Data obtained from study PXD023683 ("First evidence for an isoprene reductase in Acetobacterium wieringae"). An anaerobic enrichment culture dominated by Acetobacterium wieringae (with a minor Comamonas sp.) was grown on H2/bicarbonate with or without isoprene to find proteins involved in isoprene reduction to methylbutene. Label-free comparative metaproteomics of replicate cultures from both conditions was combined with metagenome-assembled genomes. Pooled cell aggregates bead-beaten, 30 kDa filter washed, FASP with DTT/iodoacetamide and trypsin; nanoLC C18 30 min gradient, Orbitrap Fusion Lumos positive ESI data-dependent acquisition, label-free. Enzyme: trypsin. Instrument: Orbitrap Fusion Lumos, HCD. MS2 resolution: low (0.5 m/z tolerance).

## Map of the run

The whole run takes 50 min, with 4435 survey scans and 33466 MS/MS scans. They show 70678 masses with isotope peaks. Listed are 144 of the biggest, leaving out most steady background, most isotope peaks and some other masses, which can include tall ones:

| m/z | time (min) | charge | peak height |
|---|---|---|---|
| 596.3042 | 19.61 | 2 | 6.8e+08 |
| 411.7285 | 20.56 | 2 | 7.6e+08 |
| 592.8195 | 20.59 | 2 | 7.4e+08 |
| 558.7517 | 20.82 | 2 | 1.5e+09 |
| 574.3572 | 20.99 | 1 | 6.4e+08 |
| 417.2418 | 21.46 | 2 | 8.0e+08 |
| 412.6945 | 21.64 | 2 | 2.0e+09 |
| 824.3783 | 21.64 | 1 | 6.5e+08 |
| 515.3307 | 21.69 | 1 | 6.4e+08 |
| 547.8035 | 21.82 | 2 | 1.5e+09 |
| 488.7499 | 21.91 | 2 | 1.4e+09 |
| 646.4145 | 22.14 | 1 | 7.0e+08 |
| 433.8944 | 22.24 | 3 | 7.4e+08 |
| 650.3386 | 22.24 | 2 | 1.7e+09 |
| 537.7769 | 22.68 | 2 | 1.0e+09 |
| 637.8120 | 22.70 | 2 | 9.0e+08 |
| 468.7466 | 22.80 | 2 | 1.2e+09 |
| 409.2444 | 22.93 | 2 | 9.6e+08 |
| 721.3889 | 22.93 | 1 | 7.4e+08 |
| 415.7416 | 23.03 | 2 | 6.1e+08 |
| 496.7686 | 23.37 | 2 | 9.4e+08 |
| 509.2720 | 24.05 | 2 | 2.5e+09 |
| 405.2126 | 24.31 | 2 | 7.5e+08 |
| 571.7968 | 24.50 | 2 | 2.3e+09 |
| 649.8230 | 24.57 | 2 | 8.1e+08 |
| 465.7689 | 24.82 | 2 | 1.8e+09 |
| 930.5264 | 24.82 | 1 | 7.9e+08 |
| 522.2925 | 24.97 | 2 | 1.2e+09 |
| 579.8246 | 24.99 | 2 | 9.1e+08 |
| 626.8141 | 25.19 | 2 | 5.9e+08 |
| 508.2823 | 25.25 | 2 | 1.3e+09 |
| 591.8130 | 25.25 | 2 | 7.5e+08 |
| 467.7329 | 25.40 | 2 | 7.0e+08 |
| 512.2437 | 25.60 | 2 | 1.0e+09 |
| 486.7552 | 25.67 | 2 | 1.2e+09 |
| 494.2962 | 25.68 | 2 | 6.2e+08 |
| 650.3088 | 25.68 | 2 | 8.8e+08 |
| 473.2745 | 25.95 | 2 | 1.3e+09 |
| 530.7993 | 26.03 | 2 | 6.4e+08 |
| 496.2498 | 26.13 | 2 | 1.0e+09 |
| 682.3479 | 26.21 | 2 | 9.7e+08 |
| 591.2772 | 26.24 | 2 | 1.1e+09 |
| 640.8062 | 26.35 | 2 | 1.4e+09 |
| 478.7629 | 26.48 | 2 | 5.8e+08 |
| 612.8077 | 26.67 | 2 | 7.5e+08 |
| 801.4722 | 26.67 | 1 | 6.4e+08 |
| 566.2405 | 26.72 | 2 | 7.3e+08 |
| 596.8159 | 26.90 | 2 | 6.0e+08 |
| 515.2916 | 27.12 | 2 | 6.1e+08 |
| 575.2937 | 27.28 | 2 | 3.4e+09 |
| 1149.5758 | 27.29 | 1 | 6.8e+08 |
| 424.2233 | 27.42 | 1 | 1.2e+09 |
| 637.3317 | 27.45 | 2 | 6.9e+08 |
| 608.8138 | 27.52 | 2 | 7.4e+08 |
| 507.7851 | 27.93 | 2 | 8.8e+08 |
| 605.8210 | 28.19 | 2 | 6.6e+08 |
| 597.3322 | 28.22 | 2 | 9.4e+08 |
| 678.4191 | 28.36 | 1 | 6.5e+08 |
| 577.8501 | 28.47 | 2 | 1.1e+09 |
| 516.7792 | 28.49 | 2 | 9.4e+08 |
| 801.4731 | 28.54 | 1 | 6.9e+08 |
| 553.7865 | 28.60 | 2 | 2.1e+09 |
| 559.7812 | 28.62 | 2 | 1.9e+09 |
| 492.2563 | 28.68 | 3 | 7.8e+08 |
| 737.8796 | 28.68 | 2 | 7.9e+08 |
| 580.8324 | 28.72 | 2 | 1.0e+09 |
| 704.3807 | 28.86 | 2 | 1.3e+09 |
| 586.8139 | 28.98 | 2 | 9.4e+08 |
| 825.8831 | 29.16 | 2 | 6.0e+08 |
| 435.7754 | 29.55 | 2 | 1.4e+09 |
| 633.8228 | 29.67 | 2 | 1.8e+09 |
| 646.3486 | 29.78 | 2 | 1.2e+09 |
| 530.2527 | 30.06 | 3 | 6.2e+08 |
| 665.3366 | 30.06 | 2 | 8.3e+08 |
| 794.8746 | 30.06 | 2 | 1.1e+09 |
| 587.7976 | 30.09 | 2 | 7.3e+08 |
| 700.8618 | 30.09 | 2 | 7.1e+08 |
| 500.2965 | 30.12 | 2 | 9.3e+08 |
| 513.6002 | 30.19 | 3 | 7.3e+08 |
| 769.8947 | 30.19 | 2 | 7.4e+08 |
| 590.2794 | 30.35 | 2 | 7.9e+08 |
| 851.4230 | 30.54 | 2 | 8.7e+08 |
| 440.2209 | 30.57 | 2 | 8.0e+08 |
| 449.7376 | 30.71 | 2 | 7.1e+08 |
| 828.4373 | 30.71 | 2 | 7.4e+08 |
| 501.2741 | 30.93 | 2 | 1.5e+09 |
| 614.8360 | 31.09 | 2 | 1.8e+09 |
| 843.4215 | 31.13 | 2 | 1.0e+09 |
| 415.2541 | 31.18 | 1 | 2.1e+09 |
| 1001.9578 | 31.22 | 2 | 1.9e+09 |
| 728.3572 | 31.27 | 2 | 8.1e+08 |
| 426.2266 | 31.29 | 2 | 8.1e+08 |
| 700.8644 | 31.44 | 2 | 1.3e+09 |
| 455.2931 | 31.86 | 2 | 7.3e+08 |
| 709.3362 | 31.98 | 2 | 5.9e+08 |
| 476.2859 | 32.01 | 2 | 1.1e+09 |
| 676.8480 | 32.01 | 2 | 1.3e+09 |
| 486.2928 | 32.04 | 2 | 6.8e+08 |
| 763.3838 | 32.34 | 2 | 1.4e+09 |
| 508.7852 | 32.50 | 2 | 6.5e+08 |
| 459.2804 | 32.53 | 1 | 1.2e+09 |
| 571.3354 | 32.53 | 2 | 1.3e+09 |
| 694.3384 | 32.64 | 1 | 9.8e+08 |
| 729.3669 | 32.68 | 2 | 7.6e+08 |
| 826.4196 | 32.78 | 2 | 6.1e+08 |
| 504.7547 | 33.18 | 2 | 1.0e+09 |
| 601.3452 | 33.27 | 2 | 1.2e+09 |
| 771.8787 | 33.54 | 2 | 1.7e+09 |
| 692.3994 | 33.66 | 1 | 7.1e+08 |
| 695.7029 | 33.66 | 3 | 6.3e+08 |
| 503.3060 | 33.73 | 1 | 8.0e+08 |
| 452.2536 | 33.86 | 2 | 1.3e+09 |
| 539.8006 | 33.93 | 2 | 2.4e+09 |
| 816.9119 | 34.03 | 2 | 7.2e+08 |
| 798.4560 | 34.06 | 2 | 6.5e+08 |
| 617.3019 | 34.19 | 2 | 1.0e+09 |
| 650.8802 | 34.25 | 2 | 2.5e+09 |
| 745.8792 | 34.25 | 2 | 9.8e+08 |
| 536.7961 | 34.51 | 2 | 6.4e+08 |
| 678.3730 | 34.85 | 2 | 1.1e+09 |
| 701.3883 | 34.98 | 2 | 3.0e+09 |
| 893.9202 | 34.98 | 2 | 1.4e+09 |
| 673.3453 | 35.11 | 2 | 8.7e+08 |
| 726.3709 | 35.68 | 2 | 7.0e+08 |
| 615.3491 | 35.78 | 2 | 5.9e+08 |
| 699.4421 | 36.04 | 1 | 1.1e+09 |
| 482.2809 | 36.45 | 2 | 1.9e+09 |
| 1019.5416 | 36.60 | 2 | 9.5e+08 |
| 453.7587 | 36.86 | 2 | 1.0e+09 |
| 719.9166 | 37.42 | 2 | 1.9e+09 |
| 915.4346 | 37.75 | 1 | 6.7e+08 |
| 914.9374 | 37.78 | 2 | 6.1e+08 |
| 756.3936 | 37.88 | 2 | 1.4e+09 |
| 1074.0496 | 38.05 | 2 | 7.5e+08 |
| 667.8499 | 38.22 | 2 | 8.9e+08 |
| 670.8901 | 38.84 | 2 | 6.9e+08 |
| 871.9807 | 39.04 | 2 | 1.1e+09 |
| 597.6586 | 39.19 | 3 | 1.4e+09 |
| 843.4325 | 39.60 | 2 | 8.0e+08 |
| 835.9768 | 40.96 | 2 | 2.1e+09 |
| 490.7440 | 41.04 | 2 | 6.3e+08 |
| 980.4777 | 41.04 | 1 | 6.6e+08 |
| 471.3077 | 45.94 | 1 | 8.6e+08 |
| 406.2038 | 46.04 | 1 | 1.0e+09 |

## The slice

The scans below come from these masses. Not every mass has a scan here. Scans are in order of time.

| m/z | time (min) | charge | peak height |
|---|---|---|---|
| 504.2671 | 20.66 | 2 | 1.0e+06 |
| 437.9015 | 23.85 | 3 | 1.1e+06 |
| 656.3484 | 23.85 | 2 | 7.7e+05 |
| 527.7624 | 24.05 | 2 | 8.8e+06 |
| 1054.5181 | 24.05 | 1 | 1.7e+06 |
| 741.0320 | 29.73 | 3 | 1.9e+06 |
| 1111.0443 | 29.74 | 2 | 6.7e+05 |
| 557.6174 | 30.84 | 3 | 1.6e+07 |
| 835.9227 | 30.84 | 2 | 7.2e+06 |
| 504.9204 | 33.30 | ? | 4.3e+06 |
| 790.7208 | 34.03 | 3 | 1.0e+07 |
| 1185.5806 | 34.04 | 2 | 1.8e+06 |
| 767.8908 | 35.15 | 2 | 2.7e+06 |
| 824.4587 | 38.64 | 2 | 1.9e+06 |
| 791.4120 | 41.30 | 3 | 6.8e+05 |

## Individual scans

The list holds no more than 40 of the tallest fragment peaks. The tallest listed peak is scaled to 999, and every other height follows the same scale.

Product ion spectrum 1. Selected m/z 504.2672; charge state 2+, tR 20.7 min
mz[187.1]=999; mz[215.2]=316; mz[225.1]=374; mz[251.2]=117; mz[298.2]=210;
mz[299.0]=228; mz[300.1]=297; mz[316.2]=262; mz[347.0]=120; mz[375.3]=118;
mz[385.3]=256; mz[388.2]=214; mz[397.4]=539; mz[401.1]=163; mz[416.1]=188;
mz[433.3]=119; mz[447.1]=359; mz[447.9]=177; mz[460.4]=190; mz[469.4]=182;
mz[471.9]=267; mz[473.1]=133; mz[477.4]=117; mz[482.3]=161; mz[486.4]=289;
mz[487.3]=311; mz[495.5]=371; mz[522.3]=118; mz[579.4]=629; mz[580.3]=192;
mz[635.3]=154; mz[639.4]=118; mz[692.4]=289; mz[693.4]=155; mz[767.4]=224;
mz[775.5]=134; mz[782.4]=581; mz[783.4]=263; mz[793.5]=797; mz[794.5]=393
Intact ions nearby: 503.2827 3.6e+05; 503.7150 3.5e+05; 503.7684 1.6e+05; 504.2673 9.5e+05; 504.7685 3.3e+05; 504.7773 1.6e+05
Leading candidate: DVTIGHHTK
Assignment confidence: 99%
Could also be: none found
Marked peaks:
a2 187.1
b2 215.2
b3-H2O 298.2
b3 316.2
y6 2+ 347.0
y3 385.3
y7 2+ 397.4
y8 2+ 447.1
b5 486.4
precursor-H2O 2+ 495.5
y4 522.3
y5 579.4
y5 isotope 580.3
y6 692.4
y6 isotope 693.4
y7-H2O 775.5
y7 793.5
y7 isotope 794.5

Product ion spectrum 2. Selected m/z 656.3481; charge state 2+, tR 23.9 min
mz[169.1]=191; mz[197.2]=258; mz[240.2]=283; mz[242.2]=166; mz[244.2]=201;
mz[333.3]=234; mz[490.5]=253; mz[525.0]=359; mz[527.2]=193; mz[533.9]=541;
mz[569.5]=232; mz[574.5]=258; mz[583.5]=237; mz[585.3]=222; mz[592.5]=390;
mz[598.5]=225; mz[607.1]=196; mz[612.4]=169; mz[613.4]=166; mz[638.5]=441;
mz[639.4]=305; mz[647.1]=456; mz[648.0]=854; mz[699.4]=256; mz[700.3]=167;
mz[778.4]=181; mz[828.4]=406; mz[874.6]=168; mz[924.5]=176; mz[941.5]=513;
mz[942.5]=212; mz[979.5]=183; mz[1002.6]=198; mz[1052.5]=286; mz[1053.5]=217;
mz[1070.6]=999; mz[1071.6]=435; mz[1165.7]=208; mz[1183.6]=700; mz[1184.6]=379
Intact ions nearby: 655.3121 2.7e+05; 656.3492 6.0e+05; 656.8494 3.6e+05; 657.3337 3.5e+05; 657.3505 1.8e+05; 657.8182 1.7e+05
Leading candidate: KLELENHDSVK
Assignment confidence: 99%
Could also be: none found
Marked peaks:
b2 242.2
y3 333.3
b8 2+ 490.5
b9 2+ 533.9
b10 2+ or y10-H2O 2+ 583.5
y5 585.3
y10 2+ 592.5
precursor-H2O 2+ 647.1
y6 699.4
y7 828.4
y8-NH3 924.5
y8 941.5
y8 isotope 942.5
b8 979.5
y9-H2O 1052.5
y9 1070.6
y9 isotope 1071.6
b10 1165.7
y10 1183.6
y10 isotope 1184.6

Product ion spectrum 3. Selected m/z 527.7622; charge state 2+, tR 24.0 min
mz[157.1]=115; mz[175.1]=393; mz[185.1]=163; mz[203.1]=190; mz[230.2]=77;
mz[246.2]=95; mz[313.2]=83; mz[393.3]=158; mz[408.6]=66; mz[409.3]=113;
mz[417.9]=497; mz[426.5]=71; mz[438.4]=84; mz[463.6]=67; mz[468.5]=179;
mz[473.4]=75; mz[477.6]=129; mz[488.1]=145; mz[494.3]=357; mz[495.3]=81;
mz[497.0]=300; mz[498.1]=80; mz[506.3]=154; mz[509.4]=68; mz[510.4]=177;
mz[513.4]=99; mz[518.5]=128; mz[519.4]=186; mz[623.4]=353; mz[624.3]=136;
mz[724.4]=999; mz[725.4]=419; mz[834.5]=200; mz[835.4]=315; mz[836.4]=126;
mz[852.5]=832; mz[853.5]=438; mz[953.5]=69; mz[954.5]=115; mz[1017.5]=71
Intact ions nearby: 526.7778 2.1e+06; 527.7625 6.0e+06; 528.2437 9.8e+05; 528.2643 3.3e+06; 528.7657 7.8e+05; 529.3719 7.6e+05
Leading candidate: TTQTETFAR
Assignment confidence: 99%
Could also be: none found
Marked peaks:
y1-H2O 157.1
y1 or a2 175.1
b2-H2O 185.1
b2 203.1
y2 246.2
b3-H2O 313.2
y3 393.3
y7-H2O 2+ 417.9
y8-H2O 2+ 468.5
y8 2+ 477.6
y4 494.3
y4 isotope 495.3
y5 623.4
y5 isotope 624.3
y6 724.4
y6 isotope 725.4
y7-H2O 834.5
y7-NH3 835.4
y7-NH3 isotope 836.4
y7 852.5
y7 isotope 853.5
y8 953.5

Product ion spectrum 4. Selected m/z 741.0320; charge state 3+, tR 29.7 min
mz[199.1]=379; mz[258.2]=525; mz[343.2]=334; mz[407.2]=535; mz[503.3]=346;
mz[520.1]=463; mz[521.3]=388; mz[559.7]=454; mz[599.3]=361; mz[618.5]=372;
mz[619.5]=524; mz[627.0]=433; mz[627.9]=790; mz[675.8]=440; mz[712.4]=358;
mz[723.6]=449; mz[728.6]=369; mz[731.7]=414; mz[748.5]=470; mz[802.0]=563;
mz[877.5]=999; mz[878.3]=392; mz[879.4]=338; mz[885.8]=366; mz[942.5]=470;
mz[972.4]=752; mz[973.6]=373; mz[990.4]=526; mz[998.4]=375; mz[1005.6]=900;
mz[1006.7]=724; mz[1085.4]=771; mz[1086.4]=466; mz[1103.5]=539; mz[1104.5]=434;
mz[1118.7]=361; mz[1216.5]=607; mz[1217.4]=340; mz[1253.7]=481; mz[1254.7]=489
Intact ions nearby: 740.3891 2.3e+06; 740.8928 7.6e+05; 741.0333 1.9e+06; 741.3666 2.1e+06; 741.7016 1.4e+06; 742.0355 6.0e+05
Leading candidate: SSYNHNEGTIIKEEVIMEK
Assignment confidence: 99%
Could also be: none found
Marked peaks:
y3 407.2
y8 2+ or y4-NH3 503.3
y9 2+ 559.7
y6 748.5
b14 2+ 802.0
y7 877.5
y7 isotope 878.3
y15 2+ 885.8
y16 2+ 942.5
b9 990.4
y8 1005.6
y8 isotope 1006.7
b10 1103.5
b10 isotope 1104.5
y9 1118.7
b11 1216.5
b11 isotope 1217.4

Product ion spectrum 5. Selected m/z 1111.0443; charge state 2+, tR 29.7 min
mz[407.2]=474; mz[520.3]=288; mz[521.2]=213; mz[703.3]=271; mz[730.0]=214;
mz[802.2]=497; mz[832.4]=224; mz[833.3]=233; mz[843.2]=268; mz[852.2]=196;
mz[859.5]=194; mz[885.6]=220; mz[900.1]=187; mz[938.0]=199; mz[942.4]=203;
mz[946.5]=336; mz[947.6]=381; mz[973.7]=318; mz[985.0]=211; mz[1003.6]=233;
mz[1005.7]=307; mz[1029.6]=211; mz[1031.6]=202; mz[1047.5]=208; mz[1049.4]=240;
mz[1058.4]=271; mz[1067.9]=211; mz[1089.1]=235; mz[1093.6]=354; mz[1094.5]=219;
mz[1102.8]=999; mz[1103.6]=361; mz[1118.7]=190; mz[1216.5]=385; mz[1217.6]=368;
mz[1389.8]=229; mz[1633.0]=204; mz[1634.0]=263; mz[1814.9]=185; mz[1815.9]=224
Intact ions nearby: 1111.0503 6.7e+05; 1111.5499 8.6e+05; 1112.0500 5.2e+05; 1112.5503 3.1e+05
The same neutral mass as scan 4, in a different charge state and at about the same time. Shared peaks include that scan's b11, b14 2+, y3, y8, y9, y15 2+ and y16 2+.
Leading candidate: SSYNHNEGTIIKEEVIMEK
Assignment confidence: 99%
Could also be: none found
Marked peaks:
y3 407.2
y4 520.3
b6 703.3
b14 2+ 802.2
b7 832.4
y7-H2O 859.5
y15 2+ 885.6
y16 2+ 942.4
b17 2+ 973.7
y8 1005.7
y18 2+ 1067.9
y9 1118.7
b11 1216.5
b11 isotope 1217.6
y12 1389.8
y14 1633.0
b16 1814.9
b16 isotope 1815.9

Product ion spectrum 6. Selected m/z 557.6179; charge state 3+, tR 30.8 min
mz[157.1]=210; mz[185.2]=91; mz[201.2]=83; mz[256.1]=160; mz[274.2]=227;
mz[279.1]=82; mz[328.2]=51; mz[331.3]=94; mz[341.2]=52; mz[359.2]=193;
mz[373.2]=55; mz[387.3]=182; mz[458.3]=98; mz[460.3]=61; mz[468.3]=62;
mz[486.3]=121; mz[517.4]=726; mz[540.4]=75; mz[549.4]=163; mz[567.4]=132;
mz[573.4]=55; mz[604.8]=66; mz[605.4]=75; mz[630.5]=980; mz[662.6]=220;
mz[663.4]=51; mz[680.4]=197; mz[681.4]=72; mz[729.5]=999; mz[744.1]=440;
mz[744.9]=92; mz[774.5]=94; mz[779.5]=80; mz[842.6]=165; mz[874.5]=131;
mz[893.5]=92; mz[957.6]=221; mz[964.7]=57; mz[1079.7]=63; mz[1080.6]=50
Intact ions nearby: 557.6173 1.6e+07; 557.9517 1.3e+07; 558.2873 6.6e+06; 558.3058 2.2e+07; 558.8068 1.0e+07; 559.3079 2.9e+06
Leading candidate: ALYDEDANVLTYRK
Assignment confidence: 99%
Could also be: none found
Marked peaks:
a2 157.1
b2 185.2
y9 2+ 540.4
y4-H2O 549.4
y4 567.4
y10 2+ 604.8
y11 2+ 662.6
y5 680.4
y5 isotope 681.4
y12 2+ 744.1
y6 779.5
b8-H2O 874.5
y7 893.5
y8 964.7
y9 1079.7
y9 isotope 1080.6

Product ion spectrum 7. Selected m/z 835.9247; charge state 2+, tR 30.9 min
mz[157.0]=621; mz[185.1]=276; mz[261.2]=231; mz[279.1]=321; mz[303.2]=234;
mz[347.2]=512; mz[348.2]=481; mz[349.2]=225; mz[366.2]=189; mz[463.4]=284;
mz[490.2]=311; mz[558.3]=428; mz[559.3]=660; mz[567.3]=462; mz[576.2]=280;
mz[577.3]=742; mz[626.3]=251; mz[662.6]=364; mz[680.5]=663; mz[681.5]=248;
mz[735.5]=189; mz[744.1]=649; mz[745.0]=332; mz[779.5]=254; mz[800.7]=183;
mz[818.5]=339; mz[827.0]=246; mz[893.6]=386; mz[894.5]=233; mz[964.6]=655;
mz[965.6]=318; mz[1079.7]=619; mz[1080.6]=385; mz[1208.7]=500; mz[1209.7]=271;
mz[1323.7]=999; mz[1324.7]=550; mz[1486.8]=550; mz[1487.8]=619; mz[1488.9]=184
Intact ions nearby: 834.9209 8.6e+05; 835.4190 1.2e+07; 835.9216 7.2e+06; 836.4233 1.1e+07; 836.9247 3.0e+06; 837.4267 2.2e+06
The same neutral mass as scan 6, in a different charge state and at about the same time. The peaks in common include scan 6's y4, y5, y6, y7, y8, y9, y11 2+ and y12 2+.
Leading candidate: ALYDEDANVLTYRK
Assignment confidence: 99%
Could also be: none found
Marked peaks:
b2 185.1
y2 303.2
b4 463.4
y4 567.3
y11 2+ 662.6
y5 680.5
y5 isotope 681.5
y12 2+ 744.1
y6 779.5
y13 2+ 800.7
precursor-H2O 2+ 827.0
y7 893.6
y7 isotope 894.5
y8 964.6
y8 isotope 965.6
y9 1079.7
y9 isotope 1080.6
y10 1208.7
y10 isotope 1209.7
y11 1323.7
y11 isotope 1324.7
y12 1486.8
y12 isotope 1487.8

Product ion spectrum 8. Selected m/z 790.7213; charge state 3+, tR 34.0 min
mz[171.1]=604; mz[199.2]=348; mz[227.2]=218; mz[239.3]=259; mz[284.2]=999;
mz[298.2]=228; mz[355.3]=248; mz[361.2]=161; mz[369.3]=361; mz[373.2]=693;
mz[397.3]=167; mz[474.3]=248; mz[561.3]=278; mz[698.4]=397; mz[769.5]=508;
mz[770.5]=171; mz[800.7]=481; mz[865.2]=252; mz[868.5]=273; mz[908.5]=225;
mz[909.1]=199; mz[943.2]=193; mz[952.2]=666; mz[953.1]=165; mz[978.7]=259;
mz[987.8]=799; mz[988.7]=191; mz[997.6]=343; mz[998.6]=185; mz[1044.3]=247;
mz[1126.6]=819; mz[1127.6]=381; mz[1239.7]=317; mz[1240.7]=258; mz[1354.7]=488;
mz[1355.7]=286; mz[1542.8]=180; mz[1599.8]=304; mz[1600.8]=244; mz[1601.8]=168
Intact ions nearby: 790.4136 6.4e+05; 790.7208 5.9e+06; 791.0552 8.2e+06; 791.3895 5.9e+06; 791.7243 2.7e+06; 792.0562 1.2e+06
Leading candidate: VALIASSEGGMDIEEVAHSTPEK
Assignment confidence: 99%
Could also be: none found
Marked peaks:
b2 171.1
b4 2+ 199.2
b3 284.2
y3-H2O 355.3
y3 373.2
b4 397.3
y4 474.3
y5 561.3
y6 698.4
y7 769.5
y7 isotope 770.5
y15 2+ 800.7
y16 2+ 865.2
y8 868.5
y17 2+ 908.5
y18-H2O 2+ 943.2
y18 2+ 952.2
y19-H2O 2+ 978.7
y19 2+ 987.8
y9 997.6
y20 2+ 1044.3
y10 1126.6
y10 isotope 1127.6
y11 1239.7
y11 isotope 1240.7
y12 1354.7
y14 1542.8
y15 1599.8
y15 isotope 1600.8

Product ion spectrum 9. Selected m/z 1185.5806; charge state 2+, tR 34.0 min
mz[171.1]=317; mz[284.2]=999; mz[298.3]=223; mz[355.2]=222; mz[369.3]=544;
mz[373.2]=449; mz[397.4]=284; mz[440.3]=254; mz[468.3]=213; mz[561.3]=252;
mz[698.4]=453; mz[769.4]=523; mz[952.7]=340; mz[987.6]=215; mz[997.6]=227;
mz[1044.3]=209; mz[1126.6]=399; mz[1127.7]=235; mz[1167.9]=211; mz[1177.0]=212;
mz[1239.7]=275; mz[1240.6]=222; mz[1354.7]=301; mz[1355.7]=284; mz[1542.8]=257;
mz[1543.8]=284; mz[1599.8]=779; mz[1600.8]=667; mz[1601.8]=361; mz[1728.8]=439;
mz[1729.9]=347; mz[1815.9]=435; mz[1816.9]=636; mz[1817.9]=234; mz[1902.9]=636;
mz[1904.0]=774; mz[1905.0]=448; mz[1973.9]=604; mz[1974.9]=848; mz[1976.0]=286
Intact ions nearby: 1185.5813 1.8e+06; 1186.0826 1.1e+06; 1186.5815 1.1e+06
Same neutral mass as scan 8, in a different charge state and at about the same time. Recurring here: scan 8's y9, y10, y11, y12, y14, y15, y19 2+ and y20 2+.
Leading candidate: VALIASSEGGMDIEEVAHSTPEK
Assignment confidence: 99%
Could also be: none found
Marked peaks:
b2 171.1
b3 284.2
y3-H2O 355.2
a4 369.3
y3 373.2
b4 397.4
a5 440.3
b5 468.3
y5 561.3
y6 698.4
y7 769.4
y19 2+ 987.6
y9 997.6
y20 2+ 1044.3
y10 1126.6
y10 isotope 1127.7
y11 1239.7
y11 isotope 1240.6
y12 1354.7
y14 1542.8
y14 isotope 1543.8
y15 1599.8
y15 isotope 1600.8
y16 1728.8
y16 isotope 1729.9
y17 1815.9
y18 1902.9
y18 isotope 1904.0
y19 1973.9
y19 isotope 1974.9

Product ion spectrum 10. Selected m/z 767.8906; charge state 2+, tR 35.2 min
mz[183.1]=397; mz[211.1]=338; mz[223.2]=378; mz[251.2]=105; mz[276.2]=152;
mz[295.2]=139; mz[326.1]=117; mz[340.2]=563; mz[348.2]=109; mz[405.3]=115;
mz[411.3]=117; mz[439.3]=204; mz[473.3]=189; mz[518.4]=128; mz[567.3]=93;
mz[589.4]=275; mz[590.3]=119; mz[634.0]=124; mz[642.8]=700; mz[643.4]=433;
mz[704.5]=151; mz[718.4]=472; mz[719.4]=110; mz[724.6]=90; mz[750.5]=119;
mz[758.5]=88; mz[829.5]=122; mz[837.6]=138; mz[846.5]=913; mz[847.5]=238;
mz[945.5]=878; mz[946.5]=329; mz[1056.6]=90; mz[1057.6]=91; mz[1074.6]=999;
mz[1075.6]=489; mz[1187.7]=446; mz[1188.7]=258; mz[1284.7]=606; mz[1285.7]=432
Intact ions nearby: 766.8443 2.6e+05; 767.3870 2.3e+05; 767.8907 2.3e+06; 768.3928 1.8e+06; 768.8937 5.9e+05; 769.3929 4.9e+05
Leading candidate: SYPLEVQEALETR
Assignment confidence: 99%
Could also be: none found
Marked peaks:
a2 223.2
b2 251.2
y2 276.2
b3 348.2
y3 405.3
y8 2+ 473.3
y4 518.4
y5 589.4
b5 590.3
y11-H2O 2+ 634.0
y11 2+ 642.8
y6 718.4
y6 isotope 719.4
y12 2+ 724.6
y7-NH3 829.5
y7 846.5
y7 isotope 847.5
y8 945.5
y9-H2O 1056.6
y9-NH3 1057.6
y9 1074.6
y9 isotope 1075.6
y10 1187.7
y10 isotope 1188.7
y11 1284.7
y11 isotope 1285.7

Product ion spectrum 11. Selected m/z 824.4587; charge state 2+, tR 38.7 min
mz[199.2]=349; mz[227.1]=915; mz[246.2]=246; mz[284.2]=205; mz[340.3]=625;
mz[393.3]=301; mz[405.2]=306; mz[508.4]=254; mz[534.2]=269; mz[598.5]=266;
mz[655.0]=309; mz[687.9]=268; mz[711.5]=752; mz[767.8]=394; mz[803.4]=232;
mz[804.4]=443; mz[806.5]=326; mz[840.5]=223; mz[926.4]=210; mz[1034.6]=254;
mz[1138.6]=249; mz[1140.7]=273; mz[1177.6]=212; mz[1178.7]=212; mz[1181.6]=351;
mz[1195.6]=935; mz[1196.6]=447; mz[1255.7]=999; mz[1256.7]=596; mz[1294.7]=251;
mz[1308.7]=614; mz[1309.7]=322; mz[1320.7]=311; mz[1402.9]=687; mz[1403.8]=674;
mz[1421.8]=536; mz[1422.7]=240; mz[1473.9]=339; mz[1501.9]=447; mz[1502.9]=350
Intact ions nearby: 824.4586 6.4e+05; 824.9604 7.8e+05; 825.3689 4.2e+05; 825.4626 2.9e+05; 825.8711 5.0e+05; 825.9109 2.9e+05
Leading candidate: ILLLGPDRFDDFVK
Assignment confidence: 99%
Could also be: none found
Marked peaks:
a2 199.2
b2 227.1
y2 246.2
b3 340.3
y3 393.3
y4 508.4
y10 2+ 598.5
y11 2+ 655.0
y12 2+ 711.5
y7 926.4
y9 1138.6
b10 1140.7
y10-H2O 1177.6
y10-NH3 1178.7
y10 1195.6
y10 isotope 1196.6
b11 1255.7
b11 isotope 1256.7
y11 1308.7
y11 isotope 1309.7
b12 1402.9
b12 isotope 1403.8
y12 1421.8
y12 isotope 1422.7
b13 1501.9
b13 isotope 1502.9

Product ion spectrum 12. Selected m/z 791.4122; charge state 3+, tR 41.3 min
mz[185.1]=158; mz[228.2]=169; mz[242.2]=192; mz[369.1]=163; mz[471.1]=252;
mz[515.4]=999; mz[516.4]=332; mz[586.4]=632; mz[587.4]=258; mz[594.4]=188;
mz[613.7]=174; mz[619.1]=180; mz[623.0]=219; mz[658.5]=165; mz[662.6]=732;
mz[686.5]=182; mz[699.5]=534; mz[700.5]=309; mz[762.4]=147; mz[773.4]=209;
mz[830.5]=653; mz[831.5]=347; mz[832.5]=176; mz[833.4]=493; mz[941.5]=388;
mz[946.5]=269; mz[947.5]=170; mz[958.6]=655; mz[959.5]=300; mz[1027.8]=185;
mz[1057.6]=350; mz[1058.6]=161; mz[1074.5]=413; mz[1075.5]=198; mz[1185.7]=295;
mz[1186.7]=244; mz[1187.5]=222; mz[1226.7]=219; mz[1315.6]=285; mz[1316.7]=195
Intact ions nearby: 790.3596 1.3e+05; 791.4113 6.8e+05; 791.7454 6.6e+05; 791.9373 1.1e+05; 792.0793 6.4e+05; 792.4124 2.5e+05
Leading candidate: DKEEMEALQLGAVQMLAPSLAK
Assignment confidence: 99%
Could also be: none found
Marked peaks:
y5 515.4
y5 isotope 516.4
y6 586.4
y6 isotope 587.4
b10 2+ 594.4
b11 2+ 623.0
b12 2+ 658.5
y7 699.5
y7 isotope 700.5
b6 762.4
y8 830.5
y8 isotope 831.5
b7 833.4
y9-NH3 941.5
b8 946.5
b8 isotope 947.5
y9 958.6
y9 isotope 959.5
y10 1057.6
y10 isotope 1058.6
b9 1074.5
b9 isotope 1075.5
y12 1185.7
y12 isotope 1186.7
b11-H2O 1226.7
b12 1315.6
b12 isotope 1316.7

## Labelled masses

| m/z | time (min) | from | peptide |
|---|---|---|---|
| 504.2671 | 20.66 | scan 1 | DVTIGHHTK |
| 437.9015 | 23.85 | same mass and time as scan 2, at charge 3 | KLELENHDSVK |
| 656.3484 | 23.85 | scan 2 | KLELENHDSVK |
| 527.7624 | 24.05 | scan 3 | TTQTETFAR |
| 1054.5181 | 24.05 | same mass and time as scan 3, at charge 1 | TTQTETFAR |
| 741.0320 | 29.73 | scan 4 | SSYNHNEGTIIKEEVIMEK |
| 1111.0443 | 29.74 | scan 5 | SSYNHNEGTIIKEEVIMEK |
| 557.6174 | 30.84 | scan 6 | ALYDEDANVLTYRK |
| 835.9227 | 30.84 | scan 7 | ALYDEDANVLTYRK |
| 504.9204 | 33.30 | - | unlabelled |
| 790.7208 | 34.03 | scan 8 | VALIASSEGGMDIEEVAHSTPEK |
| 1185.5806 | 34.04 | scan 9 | VALIASSEGGMDIEEVAHSTPEK |
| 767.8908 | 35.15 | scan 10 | SYPLEVQEALETR |
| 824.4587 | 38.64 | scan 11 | ILLLGPDRFDDFVK |
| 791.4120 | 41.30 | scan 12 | DKEEMEALQLGAVQMLAPSLAK |